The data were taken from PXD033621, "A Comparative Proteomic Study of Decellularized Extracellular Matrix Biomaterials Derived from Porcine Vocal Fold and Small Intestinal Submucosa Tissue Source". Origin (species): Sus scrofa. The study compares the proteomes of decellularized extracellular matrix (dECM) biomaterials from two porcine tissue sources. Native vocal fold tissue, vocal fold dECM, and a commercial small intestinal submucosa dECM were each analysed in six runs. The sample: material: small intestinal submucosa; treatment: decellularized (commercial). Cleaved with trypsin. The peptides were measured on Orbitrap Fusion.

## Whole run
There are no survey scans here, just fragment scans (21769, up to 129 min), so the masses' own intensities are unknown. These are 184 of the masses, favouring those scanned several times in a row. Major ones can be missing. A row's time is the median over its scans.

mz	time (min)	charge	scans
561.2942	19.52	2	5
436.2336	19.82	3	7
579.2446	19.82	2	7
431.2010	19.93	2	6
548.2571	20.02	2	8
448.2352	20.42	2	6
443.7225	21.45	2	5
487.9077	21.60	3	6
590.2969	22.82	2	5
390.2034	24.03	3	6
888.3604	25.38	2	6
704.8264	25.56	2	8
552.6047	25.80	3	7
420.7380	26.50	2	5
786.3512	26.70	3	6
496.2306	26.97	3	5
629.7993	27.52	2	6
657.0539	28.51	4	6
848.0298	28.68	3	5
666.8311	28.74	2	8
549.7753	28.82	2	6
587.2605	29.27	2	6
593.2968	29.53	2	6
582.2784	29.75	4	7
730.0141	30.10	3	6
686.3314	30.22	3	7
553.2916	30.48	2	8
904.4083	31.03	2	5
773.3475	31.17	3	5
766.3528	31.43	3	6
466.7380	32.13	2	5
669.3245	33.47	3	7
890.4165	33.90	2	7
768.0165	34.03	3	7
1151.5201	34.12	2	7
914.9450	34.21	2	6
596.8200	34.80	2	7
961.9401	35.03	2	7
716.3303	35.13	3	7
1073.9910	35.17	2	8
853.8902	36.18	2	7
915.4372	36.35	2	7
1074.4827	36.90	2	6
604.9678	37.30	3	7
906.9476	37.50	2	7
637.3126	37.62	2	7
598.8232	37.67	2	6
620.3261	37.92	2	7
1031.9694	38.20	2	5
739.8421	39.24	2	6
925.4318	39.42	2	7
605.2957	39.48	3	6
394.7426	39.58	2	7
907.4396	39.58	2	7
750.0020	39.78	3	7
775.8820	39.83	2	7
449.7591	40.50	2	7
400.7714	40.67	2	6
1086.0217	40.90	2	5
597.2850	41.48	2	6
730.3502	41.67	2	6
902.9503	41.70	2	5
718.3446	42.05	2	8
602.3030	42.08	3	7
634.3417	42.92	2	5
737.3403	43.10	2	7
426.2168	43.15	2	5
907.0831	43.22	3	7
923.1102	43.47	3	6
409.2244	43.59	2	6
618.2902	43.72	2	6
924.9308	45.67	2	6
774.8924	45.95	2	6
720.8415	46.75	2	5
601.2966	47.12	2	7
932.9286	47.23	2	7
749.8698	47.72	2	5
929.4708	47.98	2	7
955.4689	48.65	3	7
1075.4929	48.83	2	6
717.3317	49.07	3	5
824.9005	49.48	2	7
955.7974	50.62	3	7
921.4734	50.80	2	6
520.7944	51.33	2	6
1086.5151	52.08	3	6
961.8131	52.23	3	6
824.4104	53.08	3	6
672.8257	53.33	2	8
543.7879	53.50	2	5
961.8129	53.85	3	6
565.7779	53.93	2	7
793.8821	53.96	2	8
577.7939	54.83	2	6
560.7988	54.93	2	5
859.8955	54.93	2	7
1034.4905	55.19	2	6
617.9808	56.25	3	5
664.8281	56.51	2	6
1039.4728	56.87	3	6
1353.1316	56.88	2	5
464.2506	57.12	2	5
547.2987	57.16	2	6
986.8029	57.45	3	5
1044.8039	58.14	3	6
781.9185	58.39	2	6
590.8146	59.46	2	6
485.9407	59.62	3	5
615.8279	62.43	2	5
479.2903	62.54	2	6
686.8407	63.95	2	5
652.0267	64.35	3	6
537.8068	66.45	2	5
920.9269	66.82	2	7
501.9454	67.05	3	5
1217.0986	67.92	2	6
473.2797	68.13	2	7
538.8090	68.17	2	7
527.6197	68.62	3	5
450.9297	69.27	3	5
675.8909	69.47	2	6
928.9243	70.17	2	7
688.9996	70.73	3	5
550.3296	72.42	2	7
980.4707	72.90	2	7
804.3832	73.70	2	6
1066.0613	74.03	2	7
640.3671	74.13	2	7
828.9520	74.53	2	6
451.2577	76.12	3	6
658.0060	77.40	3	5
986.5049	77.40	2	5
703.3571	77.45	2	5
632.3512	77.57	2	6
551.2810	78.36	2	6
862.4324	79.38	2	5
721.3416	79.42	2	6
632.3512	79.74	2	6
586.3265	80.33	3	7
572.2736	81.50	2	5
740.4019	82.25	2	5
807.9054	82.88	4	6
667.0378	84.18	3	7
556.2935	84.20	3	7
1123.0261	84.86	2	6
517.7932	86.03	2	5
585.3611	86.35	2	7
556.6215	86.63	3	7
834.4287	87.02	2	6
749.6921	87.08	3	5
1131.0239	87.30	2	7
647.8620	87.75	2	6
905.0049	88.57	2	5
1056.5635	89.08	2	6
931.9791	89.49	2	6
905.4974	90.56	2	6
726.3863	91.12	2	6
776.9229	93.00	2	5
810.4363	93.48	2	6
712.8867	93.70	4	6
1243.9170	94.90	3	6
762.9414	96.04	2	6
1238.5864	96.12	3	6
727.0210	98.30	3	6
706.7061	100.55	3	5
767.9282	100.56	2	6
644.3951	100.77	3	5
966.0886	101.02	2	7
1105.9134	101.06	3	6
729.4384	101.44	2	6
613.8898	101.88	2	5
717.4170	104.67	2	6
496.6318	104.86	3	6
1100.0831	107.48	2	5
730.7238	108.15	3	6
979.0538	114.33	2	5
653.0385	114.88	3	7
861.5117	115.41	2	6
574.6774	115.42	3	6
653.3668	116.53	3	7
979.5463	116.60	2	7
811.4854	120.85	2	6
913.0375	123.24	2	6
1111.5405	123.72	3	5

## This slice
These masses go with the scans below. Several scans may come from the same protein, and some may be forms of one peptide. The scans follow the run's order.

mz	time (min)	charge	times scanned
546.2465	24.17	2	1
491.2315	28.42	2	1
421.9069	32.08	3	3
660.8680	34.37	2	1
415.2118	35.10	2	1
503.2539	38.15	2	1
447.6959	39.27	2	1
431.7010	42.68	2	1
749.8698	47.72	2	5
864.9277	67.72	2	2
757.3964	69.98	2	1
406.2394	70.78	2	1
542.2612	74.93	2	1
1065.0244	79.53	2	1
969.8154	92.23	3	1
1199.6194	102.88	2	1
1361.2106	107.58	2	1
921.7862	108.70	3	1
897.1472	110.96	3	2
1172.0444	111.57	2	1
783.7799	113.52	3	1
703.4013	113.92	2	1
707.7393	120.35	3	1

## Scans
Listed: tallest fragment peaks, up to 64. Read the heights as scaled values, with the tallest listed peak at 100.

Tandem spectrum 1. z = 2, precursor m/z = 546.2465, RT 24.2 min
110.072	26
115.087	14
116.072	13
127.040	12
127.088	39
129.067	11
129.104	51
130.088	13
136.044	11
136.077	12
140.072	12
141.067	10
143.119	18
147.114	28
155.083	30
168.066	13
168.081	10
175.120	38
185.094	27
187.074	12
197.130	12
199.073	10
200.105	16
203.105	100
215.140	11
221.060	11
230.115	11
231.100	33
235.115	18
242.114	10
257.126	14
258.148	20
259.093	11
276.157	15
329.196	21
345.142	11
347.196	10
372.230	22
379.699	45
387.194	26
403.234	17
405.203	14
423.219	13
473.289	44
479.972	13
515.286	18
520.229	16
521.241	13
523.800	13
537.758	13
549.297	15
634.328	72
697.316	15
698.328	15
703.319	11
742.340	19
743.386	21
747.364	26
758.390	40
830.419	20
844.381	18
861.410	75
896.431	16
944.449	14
Peaks accounted for:
a2	203.105
y7	861.410
y1-H2O	129.104
b2	231.100
y1	147.114
y3-H2O	387.194
y6	747.364
y2-H2O	258.148
y7-NH3	844.381
y4	520.229
y2	276.157
y3	405.203
y1-NH3	130.088
b3	345.142
Possible identities:
- TENLNDEEK 99%

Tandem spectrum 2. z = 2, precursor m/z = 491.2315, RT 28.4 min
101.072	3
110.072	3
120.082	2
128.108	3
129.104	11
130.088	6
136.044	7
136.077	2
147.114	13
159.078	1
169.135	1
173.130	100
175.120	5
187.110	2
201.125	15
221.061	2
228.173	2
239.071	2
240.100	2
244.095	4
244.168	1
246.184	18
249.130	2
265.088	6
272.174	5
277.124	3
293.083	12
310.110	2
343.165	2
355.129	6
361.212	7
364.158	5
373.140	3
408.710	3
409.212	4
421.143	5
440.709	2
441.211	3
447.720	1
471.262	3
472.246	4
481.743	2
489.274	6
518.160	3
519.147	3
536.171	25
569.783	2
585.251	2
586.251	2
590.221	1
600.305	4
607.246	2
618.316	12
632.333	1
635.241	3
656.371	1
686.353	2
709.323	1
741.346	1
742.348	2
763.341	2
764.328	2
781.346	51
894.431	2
Peaks accounted for:
a2	173.130
y6	781.346
internal-M[+31.9898]EQD	536.171
y2	246.184
b2	201.125
y1	147.114
y5	618.316
internal-M[+31.9898]E	293.083
y1-H2O	129.104
y3	361.212
y4	489.274
internal-M[+31.9898]E-CO	265.088
internal-EQD-H2O	355.129
y1-NH3	130.088
b3	364.158
internal-M[+31.9898]EQ	421.143
y5-H2O	600.305
internal-QD	244.095
y4-NH3	472.246
internal-LM[+31.9898]	277.124
y4-H2O	471.262
immonium Q	101.072
internal-EQD	373.140
y6-NH3	764.328
internal-QDV	343.165
internal-LM[+31.9898]-CO	249.130
y2-H2O	228.173
y7	894.431
y6-H2O	763.341
y7^2	447.720
Possible identities:
- SLM[+31.9898]EQDVK 90%

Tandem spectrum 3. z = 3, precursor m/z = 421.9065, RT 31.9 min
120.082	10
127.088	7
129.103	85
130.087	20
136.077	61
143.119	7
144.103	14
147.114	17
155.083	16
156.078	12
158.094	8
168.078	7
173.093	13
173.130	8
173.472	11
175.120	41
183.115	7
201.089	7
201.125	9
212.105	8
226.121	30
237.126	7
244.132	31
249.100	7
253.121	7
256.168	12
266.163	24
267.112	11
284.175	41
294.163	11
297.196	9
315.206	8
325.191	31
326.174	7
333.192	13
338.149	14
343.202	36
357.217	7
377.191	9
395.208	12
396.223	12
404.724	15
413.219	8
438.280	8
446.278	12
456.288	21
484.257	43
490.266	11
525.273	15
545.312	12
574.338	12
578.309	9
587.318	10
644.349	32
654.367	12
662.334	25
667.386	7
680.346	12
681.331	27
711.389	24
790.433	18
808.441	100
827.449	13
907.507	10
Peaks accounted for:
y8	808.441
y1-H2O	129.103
y4	484.257
y2	284.175
internal-N[+0.9840]KV	343.202
b7-H2O^2	325.191
y2-H2O	266.163
y7	711.389
b4	456.288
y1-NH3	130.087
y8-H2O	790.433
y1	147.114
internal-PGGLAE	525.273
y8^2	404.724
internal-AEH	338.149
y6	654.367
y3-H2O	395.208
y9	907.507
a2	201.125
y3	413.219
b4-H2O	438.280
internal-PGG	212.105
b3	357.217
b7	667.386
Possible identities:
- LN[+0.9840]KVPGGLAEHK 98%

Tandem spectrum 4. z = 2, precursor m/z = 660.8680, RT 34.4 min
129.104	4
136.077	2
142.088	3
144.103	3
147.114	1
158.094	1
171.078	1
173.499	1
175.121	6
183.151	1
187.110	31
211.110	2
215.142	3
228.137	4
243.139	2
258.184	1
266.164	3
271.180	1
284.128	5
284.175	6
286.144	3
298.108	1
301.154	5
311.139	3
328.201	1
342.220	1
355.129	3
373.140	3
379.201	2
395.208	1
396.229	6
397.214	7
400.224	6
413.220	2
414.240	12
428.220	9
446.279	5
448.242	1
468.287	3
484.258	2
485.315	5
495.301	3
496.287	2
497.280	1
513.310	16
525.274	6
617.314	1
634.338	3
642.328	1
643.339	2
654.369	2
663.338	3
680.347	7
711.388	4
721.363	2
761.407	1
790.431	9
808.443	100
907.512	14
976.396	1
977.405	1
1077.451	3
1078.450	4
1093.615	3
Against scan 3, this peptide measures about 57.02 Da heavier. The peaks in common include that scan's y1, y2, y3, y4, y6, y7, y8 and y9. Shifted by that mass: scan 3's b3 to 414.240, b4 to 513.310.
Peaks accounted for:
y8	808.443
b4	513.310
y9	907.512
b3	414.240
y8-H2O	790.431
b3-NH3	397.214
y2	284.175
b3-H2O	396.229
internal-PGGLAE	525.274
internal-NK[+58.0055]V	400.224
internal-NK[+58.0055]	301.154
a4	485.315
b2	228.137
y1-H2O	129.104
y7	711.388
b4-H2O	495.301
y10	1093.615
y2-H2O	266.164
b4-NH3	496.287
y4	484.258
y6	654.369
y3	413.220
b2-NH3	211.110
internal-NK[+58.0055]VP	497.280
y3-H2O	395.208
y1	147.114
Possible identities:
- LNK[+58.0055]VPGGLAEHK 75%

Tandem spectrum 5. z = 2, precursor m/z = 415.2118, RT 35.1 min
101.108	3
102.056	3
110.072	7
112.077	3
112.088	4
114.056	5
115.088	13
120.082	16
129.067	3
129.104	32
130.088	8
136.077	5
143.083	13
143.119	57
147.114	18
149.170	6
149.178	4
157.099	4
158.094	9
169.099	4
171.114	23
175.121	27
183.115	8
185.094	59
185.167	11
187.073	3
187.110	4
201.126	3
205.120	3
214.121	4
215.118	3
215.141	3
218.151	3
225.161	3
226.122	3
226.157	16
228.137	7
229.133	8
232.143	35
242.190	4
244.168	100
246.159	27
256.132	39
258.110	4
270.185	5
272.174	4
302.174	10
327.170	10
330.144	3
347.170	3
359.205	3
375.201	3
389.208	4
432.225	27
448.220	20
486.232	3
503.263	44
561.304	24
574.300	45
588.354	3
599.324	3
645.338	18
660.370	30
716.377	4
Peaks accounted for:
b2	185.094
y6	574.300
y5	503.263
b3	256.132
y4	432.225
y2	246.159
y1	175.121
y7	645.338
b4	327.170
y1-NH3	158.094
y2-NH3	229.133
a3	228.137
b1	114.056
y8	716.377
internal-AAA	214.121
internal-AGE	258.110
a2	157.099
immonium R-NH3	112.088
y5-NH3	486.232
immonium E	102.056
y3	375.201
Possible identities:
- [+42.0106]-AAAAAGEAR 99%

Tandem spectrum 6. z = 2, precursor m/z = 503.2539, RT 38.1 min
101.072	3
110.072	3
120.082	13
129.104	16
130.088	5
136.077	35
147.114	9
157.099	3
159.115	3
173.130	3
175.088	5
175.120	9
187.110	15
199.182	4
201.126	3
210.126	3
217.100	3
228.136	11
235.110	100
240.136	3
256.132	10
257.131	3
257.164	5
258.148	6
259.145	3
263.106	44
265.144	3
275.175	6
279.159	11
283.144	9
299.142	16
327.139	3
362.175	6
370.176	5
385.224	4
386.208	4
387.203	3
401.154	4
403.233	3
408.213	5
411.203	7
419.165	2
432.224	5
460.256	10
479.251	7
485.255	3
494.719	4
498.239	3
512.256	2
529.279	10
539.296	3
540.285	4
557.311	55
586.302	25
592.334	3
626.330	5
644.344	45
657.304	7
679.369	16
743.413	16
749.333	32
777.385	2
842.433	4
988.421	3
Peaks accounted for:
a2	235.110
y5	557.311
y6	644.344
b2	263.106
y1-H2O	129.104
y7	743.413
internal-VS	187.110
immonium F	120.082
y5^2	279.159
y4	460.256
y1	147.114
internal-PGQ	283.144
internal-PGQQ	411.203
y2-NH3	258.148
y2	275.175
b3	362.175
y1-NH3	130.088
y2-H2O	257.164
y6-H2O	626.330
internal-SPGQ	370.176
y5-NH3	540.285
y3-H2O	385.224
y3-NH3	386.208
internal-VS-CO	159.115
immonium Q	101.072
y3	403.233
Possible identities:
- DFVSPGQQK 99%

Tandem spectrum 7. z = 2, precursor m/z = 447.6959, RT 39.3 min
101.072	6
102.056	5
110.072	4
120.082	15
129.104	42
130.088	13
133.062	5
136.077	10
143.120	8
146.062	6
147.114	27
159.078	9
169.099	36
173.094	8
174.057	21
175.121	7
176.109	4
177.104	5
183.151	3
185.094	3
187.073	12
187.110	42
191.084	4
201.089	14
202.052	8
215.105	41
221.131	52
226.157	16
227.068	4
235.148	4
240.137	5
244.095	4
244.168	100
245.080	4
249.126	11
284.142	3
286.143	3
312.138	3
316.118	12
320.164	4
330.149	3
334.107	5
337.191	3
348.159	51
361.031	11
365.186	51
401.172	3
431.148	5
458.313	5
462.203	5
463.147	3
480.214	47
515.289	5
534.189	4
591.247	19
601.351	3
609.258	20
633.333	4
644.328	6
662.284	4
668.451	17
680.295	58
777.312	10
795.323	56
Peaks accounted for:
y5	680.295
y6	795.323
y2	365.186
y2-NH3	348.159
y3	480.214
y1-H2O	129.104
a2	187.110
b2	215.105
y1	147.114
y4	609.258
y4-H2O	591.247
internal-AE	201.089
y1-NH3	130.088
internal-DA	187.073
internal-DAE	316.118
y6-H2O	777.312
internal-DA-CO	159.078
internal-AE-CO	173.094
internal-DAED	431.148
y3-H2O	462.203
internal-DW[+31.9898]	334.107
immonium E	102.056
internal-ED	245.080
internal-ED-H2O	227.068
internal-AEDW[+31.9898]	534.189
y5-H2O	662.284
b3	286.143
Possible identities:
- VDAEDW[+31.9898]K 90%

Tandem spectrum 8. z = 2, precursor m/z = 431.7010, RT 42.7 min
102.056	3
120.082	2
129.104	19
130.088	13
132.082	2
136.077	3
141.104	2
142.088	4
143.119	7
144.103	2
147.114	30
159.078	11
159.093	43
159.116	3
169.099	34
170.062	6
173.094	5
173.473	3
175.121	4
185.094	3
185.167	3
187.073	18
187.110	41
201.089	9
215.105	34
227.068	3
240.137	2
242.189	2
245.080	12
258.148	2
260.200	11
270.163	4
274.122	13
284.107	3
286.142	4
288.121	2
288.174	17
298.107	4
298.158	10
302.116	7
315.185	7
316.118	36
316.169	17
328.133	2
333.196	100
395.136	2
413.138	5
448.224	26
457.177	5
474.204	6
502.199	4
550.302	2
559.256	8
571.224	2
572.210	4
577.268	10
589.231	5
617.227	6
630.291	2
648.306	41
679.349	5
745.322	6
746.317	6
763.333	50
Relative to scan 7, the neutral mass is about 31.99 Da lighter. Shared peaks include scan 7's b2, b3 and y1. Shifted by that mass: that scan's y2 to 333.196, y3 to 448.224, y4 to 577.268, y5 to 648.306, y6 to 763.333.
Peaks accounted for:
y2	333.196
y6	763.333
immonium W	159.093
a2	187.110
y5	648.306
internal-DAE	316.118
b2	215.105
y1	147.114
y3	448.224
y1-H2O	129.104
internal-DA	187.073
y2-NH3	316.169
internal-DW-CO	274.122
y1-NH3	130.088
internal-ED	245.080
internal-DA-CO	159.078
y4	577.268
internal-AE	201.089
y4-H2O	559.256
internal-DW	302.116
y2-H2O	315.185
y6-H2O	745.322
internal-AE-CO	173.094
internal-AEDW	502.199
internal-DAE-H2O	298.107
b3	286.142
immonium E	102.056
internal-ED-H2O	227.068
y5-H2O	630.291
a3	258.148
Possible identities:
- VDAEDWK 99%

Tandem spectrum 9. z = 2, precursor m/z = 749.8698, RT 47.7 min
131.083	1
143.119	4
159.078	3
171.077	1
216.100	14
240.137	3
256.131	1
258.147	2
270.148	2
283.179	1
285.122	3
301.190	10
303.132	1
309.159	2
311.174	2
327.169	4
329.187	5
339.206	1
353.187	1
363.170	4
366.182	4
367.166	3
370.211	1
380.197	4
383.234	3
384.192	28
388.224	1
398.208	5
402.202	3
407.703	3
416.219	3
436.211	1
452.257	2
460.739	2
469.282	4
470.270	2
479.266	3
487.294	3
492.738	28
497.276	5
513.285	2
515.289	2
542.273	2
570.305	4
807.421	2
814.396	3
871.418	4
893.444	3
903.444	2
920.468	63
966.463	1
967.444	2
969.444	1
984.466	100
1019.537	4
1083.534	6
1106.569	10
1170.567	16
Peaks accounted for: no ion series assigned
Possible identities: unidentified

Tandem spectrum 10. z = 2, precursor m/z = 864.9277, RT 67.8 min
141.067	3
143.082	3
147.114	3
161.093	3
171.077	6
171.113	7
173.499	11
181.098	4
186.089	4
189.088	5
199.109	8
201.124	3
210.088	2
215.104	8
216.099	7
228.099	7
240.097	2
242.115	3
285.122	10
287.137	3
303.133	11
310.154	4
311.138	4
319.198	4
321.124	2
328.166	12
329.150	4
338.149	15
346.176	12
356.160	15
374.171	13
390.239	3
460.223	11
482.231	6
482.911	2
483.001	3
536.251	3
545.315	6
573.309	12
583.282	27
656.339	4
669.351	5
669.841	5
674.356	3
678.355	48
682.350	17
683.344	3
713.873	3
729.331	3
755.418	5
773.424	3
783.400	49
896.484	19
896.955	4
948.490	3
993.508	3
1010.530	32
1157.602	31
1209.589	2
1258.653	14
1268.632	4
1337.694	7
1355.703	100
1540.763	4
Peaks accounted for:
y12	1355.703
y7	783.400
y12^2	678.355
y9	1010.530
y10	1157.602
y5	583.282
y8	896.484
y6	682.350
b5-H2O	356.160
y11	1258.653
b5	374.171
a5	346.176
internal-PTFNI	573.309
b4	303.133
internal-PTFN	460.223
b4-H2O	285.122
internal-PT	199.109
b3-H2O	228.099
y12-H2O	1337.694
internal-PT-CO	171.113
internal-TGG	216.099
b2-H2O	171.077
y4	482.231
y12-NH3^2	669.841
b2	189.088
y12-H2O^2	669.351
internal-PT-H2O	181.098
y3	319.198
internal-GGA	186.089
y13^2	713.873
y9-NH3	993.508
internal-PTFNIT	674.356
y2-NH3	201.124
internal-TGGA	287.137
y1	147.114
a2	161.093
Possible identities:
- STGGAPTFNITVTM[+31.9898]TAK 90%

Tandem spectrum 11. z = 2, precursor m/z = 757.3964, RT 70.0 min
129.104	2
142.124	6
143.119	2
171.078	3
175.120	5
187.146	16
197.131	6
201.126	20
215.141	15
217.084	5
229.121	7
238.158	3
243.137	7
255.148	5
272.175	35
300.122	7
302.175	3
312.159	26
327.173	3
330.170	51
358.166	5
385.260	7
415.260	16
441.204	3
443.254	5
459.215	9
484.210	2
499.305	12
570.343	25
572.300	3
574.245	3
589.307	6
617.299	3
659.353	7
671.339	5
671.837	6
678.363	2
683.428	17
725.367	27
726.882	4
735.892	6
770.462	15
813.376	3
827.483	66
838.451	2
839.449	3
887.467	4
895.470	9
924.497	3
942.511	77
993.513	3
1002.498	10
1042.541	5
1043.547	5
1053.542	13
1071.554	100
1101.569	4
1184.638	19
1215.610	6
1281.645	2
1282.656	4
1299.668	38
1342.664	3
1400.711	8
Peaks accounted for:
y8	827.483
y2	272.175
a2	215.141
y13	1400.711
y3	385.260
b2	243.137
y2-NH3	255.148
y1	175.120
Possible identities:
- IEEVSENGGLTLPR 85%

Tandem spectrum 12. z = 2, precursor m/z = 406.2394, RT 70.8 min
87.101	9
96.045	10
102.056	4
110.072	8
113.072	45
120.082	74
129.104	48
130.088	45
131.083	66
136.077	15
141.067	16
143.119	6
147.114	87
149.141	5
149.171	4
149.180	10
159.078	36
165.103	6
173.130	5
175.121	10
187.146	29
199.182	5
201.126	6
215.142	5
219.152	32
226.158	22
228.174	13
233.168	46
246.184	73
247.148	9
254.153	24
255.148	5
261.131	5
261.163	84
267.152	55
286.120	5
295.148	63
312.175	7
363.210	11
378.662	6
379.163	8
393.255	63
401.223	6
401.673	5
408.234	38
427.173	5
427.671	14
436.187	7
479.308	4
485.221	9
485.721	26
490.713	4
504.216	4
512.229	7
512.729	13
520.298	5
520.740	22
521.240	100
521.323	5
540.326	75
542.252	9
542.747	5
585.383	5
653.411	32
Peaks accounted for:
y1	147.114
internal-LF	261.163
y4	540.326
immonium F	120.082
y2	246.184
a2	131.083
internal-FF	295.148
y3	393.255
internal-FF-CO	267.152
y1-H2O	129.104
internal-LF-CO	233.168
y1-NH3	130.088
internal-LFF	408.234
b2	159.078
internal-FV-CO	219.152
y5	653.411
internal-TL-CO	187.146
b3-H2O	254.153
b2-H2O	141.067
y2-H2O	228.174
internal-FV	247.148
b4-H2O	401.223
internal-TL	215.142
Possible identities:
- GTLFFVK 98%

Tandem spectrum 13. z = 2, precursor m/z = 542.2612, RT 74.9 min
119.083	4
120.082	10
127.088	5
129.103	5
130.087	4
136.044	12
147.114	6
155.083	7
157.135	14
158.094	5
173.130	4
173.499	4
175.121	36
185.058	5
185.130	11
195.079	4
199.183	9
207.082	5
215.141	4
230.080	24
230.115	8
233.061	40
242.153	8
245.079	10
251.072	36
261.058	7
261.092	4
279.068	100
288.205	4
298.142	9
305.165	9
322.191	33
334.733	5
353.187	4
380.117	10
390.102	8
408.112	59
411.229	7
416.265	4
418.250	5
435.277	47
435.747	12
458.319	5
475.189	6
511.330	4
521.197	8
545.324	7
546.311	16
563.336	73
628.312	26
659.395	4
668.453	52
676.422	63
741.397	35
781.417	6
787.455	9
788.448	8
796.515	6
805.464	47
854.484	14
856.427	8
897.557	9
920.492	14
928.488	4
Peaks accounted for:
b2	279.068
y4	563.336
y5	676.422
b3	408.112
y3	435.277
y6	805.464
y1	175.121
a2	251.072
y2	322.191
y4-NH3	546.311
y7	920.492
a1	136.044
internal-DE	245.079
immonium F	120.082
a3	380.117
y2-NH3	305.165
y6-H2O	787.455
internal-LQ	242.153
b4	521.197
b3-H2O	390.102
b2-H2O	261.058
y4-H2O	545.324
y3-NH3	418.250
y1-NH3	158.094
y5-NH3	659.395
Possible identities:
- M[+31.9898]DELQLFR 90%

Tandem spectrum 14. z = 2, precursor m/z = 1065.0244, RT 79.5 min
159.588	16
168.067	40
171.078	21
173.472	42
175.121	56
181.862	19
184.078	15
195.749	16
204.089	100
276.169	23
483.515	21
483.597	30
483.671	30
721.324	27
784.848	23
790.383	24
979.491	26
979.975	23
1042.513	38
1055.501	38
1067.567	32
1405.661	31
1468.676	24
Peaks accounted for: no ion series assigned
Possible identities: no reliable match

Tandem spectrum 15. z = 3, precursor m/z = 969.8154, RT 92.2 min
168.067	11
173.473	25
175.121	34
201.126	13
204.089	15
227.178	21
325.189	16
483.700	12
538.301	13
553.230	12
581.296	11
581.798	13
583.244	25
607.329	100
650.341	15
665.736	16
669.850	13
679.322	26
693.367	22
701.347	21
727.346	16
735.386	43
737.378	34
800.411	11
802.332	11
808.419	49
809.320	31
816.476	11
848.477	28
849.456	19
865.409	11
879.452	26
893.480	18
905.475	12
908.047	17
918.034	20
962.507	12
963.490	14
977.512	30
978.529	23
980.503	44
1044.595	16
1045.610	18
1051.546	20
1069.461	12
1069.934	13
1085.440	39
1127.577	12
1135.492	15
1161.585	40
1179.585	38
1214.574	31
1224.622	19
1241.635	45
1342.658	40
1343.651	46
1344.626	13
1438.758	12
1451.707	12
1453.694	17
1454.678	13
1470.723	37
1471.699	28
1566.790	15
Peaks accounted for:
y5	607.329
y10 13C	1343.651
b12	1241.635
y6	735.386
y10	1342.658
y9-H2O	1161.585
y9	1179.585
y11	1470.723
y1	175.121
y8	977.512
y7	848.477
b7	693.367
b12-NH3	1224.622
b9	893.480
y11-NH3	1453.694
internal-PVQ	325.189
y11-NH3^2	727.346
y9-NH3^2	581.798
b13^2	669.850
b11	1127.577
y9-H2O^2	581.296
Possible identities:
- KASYSGVSLFSNPVQYW[+15.9949]EIQPSTFR 85%

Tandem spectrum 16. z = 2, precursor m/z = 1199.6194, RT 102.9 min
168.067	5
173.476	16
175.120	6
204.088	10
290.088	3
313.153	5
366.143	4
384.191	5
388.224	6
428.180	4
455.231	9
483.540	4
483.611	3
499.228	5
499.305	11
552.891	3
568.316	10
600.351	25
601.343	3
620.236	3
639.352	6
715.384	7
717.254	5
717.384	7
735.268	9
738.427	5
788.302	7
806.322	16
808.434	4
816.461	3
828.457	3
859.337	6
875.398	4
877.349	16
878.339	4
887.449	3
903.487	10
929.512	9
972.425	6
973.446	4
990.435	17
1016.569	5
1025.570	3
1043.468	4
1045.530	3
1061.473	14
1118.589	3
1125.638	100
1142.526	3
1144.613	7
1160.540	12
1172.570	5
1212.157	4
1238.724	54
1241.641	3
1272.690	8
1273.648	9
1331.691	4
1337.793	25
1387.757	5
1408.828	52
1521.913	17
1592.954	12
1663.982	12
Peaks accounted for:
y10	1125.638
y11	1238.724
y13	1408.828
y5	600.351
y12	1337.793
y14	1521.913
b11	990.435
b10	877.349
b12	1061.473
y15	1592.954
y16	1663.982
b13	1160.540
y4	499.305
b8	735.268
y8	929.512
y6	715.384
b9-H2O	788.302
b11-H2O	972.425
b10-H2O	859.337
y1	175.120
b8-H2O	717.254
b12-H2O	1043.468
y7	828.457
b13-H2O	1142.526
Possible identities:
- DSGM[+15.9949]P[+15.9949]SGAAAIAVLPVTLDTPLNR 65%

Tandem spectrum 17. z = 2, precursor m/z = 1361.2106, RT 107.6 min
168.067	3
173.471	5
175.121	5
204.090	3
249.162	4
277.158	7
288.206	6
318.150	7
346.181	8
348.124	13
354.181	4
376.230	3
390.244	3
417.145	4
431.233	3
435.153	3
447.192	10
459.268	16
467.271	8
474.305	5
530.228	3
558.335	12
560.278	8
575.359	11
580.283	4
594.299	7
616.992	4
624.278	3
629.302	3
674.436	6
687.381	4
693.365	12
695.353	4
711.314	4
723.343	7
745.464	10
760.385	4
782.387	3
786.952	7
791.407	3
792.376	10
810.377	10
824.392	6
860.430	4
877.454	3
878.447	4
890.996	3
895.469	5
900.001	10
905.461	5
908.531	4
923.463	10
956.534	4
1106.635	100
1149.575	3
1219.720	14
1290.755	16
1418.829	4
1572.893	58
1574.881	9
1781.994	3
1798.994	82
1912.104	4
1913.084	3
Peaks accounted for:
y10	1106.635
y17	1798.994
y15	1572.893
y12	1290.755
y11	1219.720
internal-W[+31.9898]E	348.124
y5-NH3	558.335
y5	575.359
b6	810.377
y7	745.464
y17^2	900.001
b7	923.463
internal-VW[+31.9898]E	447.192
internal-PGQAI	467.271
internal-LVW[+31.9898]E	560.278
y15^2	786.952
b2	277.158
internal-VW[+31.9898]	318.150
b5	723.343
b4	594.299
y2	288.206
y1	175.121
y4	474.305
a7	895.469
y8	908.531
internal-W[+31.9898]ES-H2O	417.145
internal-PGQA	354.181
y18^2	956.534
a2	249.162
y13	1418.829
internal-PEPGQA	580.283
a5	695.353
internal-W[+31.9898]ES	435.153
y17-H2O^2	890.996
internal-LVW[+31.9898]	431.233
b3	376.230
Possible identities:
- YLVW[+31.9898]ESLPEPGQAIPTYAVTSVLR 90%

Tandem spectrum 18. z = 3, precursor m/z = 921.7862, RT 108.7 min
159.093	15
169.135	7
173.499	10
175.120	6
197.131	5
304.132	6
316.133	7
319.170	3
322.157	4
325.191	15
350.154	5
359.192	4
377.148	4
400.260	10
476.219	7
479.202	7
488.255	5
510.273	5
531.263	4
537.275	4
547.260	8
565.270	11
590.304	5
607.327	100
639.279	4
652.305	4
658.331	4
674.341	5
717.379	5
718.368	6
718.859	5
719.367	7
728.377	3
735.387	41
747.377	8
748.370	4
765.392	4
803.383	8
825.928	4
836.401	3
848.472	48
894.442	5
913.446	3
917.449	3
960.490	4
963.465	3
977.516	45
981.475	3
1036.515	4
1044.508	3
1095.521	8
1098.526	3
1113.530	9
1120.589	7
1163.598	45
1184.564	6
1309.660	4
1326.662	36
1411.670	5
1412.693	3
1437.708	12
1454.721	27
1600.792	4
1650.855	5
Compared with scan 15, this peptide measures about 144.09 Da lighter. The peaks in common include scan 15's y1, y5, y6, y7 and y8. Shifted by that mass: that scan's y11 to 1326.662 (y10 here).
Peaks accounted for:
y5	607.327
y7	848.472
y9	1163.598
y8	977.516
y6	735.387
y10	1326.662
y11	1454.721
immonium W	159.093
internal-PVQ	325.191
b14	1437.708
b6	565.270
b11	1113.530
internal-PVQYWE	803.383
b8-H2O	747.377
b6-H2O	547.260
b11-H2O	1095.521
internal-YWE	479.202
y11-H2O^2 13C	719.367
internal-PV-CO	169.135
internal-WE	316.133
b3-H2O	304.132
y6-NH3	718.368
y1	175.120
y5-NH3	590.304
internal-PVQY	488.255
internal-YW	350.154
y13	1650.855
internal-PV	197.131
b9-H2O	894.442
y4	510.273
internal-PVQYW	674.341
y11-H2O^2	718.859
y6-H2O	717.379
a6	537.275
y8-NH3	960.490
internal-YW-CO	322.157
b8	765.392
b15	1600.792
b7	652.305
b13	1309.660
y6-H2O^2	359.192
y13^2	825.928
b10-H2O	981.475
Possible identities:
- ASYSGVSLFSNPVQYWEIQPSTFR 99%

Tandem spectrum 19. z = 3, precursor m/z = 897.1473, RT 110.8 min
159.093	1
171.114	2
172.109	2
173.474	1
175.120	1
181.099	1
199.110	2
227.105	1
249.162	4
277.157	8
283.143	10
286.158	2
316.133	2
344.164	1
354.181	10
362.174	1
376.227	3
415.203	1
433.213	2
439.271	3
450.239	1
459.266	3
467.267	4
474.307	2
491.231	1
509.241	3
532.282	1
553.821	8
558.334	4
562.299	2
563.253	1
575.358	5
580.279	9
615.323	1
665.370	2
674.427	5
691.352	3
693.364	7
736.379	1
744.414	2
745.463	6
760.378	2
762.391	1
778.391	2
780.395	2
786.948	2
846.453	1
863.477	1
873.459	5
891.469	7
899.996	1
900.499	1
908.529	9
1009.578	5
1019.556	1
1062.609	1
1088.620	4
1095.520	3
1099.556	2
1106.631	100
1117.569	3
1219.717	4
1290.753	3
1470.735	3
Compared with scan 17, the neutral mass is about 31.99 Da lighter. The peaks in common include that scan's y5, y7, y8, y10, y11, y12, y15^2 and y17^2. Moved by the same mass: that scan's b5 to 691.352, b6 to 778.391, b7 to 891.469.
Peaks accounted for:
y10	1106.631
internal-PGQA	354.181
internal-PGQ	283.143
internal-PEPGQA	580.279
y8	908.529
y10^2	553.821
b2	277.157
b7	891.469
y7	745.463
y5	575.358
y9	1009.578
b7-H2O	873.459
y6	674.427
y11	1219.717
internal-PGQAI	467.267
a2	249.162
y10-H2O	1088.620
y5-NH3	558.334
b9	1117.569
b3	376.227
y12	1290.753
b5	691.352
internal-PEPGQ	509.241
b13	1470.735
b6	778.391
b6-H2O	760.378
internal-PTYA	433.213
internal-PT	199.110
b9-H2O	1099.556
y15^2	786.948
y4	474.307
internal-WE	316.133
internal-VW	286.158
internal-AV	171.114
y1	175.120
internal-PE	227.105
internal-PTY-H2O	344.164
internal-VWE	415.203
y17^2 13C	900.499
a7	863.477
internal-PTYAV	532.282
immonium W	159.093
internal-PT-H2O	181.099
y17^2	899.996
internal-PTY	362.174
Possible identities:
- YLVWESLPEPGQAIPTYAVTSVLR 99%

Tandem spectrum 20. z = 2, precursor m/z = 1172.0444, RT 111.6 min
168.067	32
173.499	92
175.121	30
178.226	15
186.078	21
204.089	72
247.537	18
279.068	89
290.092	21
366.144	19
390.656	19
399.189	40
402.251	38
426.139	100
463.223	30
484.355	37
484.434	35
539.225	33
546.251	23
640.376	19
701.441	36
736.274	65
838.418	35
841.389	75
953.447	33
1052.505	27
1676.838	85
Peaks accounted for:
b3	426.139
b2	279.068
y15	1676.838
y7	838.418
y8	953.447
b4	539.225
Possible identities:
- DM[+31.9898]FLQPDLDALVDFSTNNQK 40%

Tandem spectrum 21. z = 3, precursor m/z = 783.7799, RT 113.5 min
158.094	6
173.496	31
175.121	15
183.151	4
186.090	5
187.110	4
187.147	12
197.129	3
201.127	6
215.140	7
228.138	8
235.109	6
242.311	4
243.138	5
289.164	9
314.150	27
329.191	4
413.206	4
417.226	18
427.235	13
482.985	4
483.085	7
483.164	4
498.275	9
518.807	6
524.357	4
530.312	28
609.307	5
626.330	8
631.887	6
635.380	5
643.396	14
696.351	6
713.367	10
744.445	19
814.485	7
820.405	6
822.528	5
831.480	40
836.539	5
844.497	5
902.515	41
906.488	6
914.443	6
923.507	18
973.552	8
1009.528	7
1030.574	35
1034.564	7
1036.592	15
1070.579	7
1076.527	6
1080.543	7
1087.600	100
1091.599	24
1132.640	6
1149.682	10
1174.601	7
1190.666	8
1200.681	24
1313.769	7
Peaks accounted for:
y11	1087.600
y8	902.515
y7	831.480
y10	1030.574
y4	530.312
b3	314.150
y12	1200.681
y6	744.445
b9	923.507
y3	417.226
b10	1036.592
y1	175.121
y5	643.396
b4	427.235
internal-TL-CO	187.147
b11	1149.682
b7	713.367
b5	498.275
y2	289.164
b6	626.330
y9	973.552
internal-LGG	228.138
internal-TL	215.140
y11-NH3	1070.579
y13	1313.769
b11-NH3	1132.640
a2	158.094
b9-NH3	906.488
b6-NH3	609.307
b2	186.090
internal-TL-H2O	197.129
Possible identities:
- NAQIAQSPILLLGGAASTLLQNR 99%

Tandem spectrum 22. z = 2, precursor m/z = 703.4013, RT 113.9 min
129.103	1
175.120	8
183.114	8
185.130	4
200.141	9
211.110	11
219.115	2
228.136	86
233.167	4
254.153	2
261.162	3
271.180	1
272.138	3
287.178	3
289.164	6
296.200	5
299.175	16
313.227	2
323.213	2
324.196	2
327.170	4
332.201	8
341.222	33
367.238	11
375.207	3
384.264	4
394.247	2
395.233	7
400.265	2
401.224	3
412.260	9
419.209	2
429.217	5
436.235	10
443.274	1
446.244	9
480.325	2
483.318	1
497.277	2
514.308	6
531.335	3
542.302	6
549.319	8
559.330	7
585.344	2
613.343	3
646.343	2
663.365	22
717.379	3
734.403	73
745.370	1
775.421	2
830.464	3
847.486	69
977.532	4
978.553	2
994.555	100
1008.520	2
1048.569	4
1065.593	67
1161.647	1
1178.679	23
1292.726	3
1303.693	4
Peaks accounted for:
y8	994.555
b2	228.136
y6	734.403
y7	847.486
y9	1065.593
b3	341.222
y10	1178.679
y5	663.365
internal-NLA	299.175
b2-NH3	211.110
y3	436.235
a2	200.141
internal-NLAF	446.244
b4	412.260
internal-LAF	332.201
y1	175.120
y4	549.319
b4-NH3	395.233
b5	559.330
y2	289.164
b5-NH3	542.302
y8-NH3	977.532
y9-NH3	1048.569
internal-LA	185.130
internal-FI-CO	233.167
a4	384.264
y6-NH3	717.379
y2-NH3	272.138
a5	531.335
y7-NH3	830.464
internal-FI	261.162
y11	1292.726
internal-NLF	375.207
b3-H2O	323.213
y3-NH3	419.209
a3	313.227
internal-AF	219.115
b3-NH3	324.196
y5-NH3	646.343
b4-H2O	394.247
y10-NH3	1161.647
Possible identities:
- LNLAFIANLFNR 99%

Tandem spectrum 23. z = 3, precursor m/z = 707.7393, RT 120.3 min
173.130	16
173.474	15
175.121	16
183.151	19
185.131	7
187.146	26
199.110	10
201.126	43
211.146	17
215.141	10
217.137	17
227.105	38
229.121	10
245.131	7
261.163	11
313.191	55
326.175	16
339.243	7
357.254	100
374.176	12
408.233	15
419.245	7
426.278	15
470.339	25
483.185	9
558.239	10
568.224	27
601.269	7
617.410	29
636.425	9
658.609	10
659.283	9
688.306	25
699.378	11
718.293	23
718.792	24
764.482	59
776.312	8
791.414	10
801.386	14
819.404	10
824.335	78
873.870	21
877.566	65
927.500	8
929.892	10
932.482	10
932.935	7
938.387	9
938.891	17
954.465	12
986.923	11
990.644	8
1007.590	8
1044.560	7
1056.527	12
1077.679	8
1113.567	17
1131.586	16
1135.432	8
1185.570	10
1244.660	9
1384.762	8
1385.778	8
Peaks accounted for:
y3	357.254
y7	877.566
y6	764.482
b3	313.191
y5	617.410
y4	470.339
b11-H2O	1113.567
b11	1131.586
b4	426.278
internal-IFF	408.233
b12	1244.660
y9	1077.679
y8	990.644
y12	1384.762
b2	185.131
b10	1044.560
y3-H2O	339.243
Possible identities:
- IAQLPLTGSM[+31.9898]SIIFFLPLK 85%

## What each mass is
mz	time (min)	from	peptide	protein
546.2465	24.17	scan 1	TENLNDEEK	LCP1
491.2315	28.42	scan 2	SLM[+31.9898]EQDVK	FERMT2
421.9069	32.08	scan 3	LN[+0.9840]KVPGGLAEHK	DCN
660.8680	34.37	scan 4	LNK[+58.0055]VPGGLAEHK (uncertain)	DCN, if the peptide is right
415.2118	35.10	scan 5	[+42.0106]-AAAAAGEAR	QDPR
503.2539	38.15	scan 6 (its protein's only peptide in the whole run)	DFVSPGQQK	TMEM109 (rests on one peptide)
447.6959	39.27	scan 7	VDAEDW[+31.9898]K	IgM (A0A480QMR6)
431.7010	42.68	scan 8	VDAEDWK	IgM (A0A480QMR6)
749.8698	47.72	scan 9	unlabelled	-
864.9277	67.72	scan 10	STGGAPTFNITVTM[+31.9898]TAK	PFN1
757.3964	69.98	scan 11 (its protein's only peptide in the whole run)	IEEVSENGGLTLPR	LMTK3 (rests on one peptide)
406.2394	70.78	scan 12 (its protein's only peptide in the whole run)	GTLFFVK	Kazal-like domain-containing protein (A0A8D2CGM1) (rests on one peptide)
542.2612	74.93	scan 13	M[+31.9898]DELQLFR	VCP
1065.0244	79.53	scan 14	unlabelled	-
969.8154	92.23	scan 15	KASYSGVSLFSNPVQYW[+15.9949]EIQPSTFR	DCN
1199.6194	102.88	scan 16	DSGM[+15.9949]P[+15.9949]SGAAAIAVLPVTLDTPLNR (uncertain)	QDPR, if the peptide is right
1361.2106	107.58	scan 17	YLVW[+31.9898]ESLPEPGQAIPTYAVTSVLR	IgM (A0A480QMR6)
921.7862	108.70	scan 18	ASYSGVSLFSNPVQYWEIQPSTFR	DCN
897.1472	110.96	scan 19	YLVWESLPEPGQAIPTYAVTSVLR	IgM (A0A480QMR6)
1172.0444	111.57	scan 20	DM[+31.9898]FLQPDLDALVDFSTNNQK (only a guess)	MYBBP1A, if the peptide is right
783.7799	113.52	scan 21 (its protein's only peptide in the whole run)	NAQIAQSPILLLGGAASTLLQNR	ILVBL (rests on one peptide)
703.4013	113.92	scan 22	LNLAFIANLFNR	LCP1
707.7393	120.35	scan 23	IAQLPLTGSM[+31.9898]SIIFFLPLK	Serpin family F member 1 (A0A8D1K1R0)

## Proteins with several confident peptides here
- Scans 1 and 22: 2 peptides of Lymphocyte cytosolic protein 1 (LCP1, A0A4X1SET8). These scans cover residues 411-422 and 620-628 of its 676 residues.
- Scans 3, 15 and 18: 3 peptides of Decorin (DCN, Q9XSD9). These scans cover residues 282-293 and 322-346 of its 360 residues. Scan 4 may belong here too.
- Scans 7, 8, 17 and 19: 2 peptides of IgM (A0A480QMR6). These scans cover residues 304-334 of its 381 residues.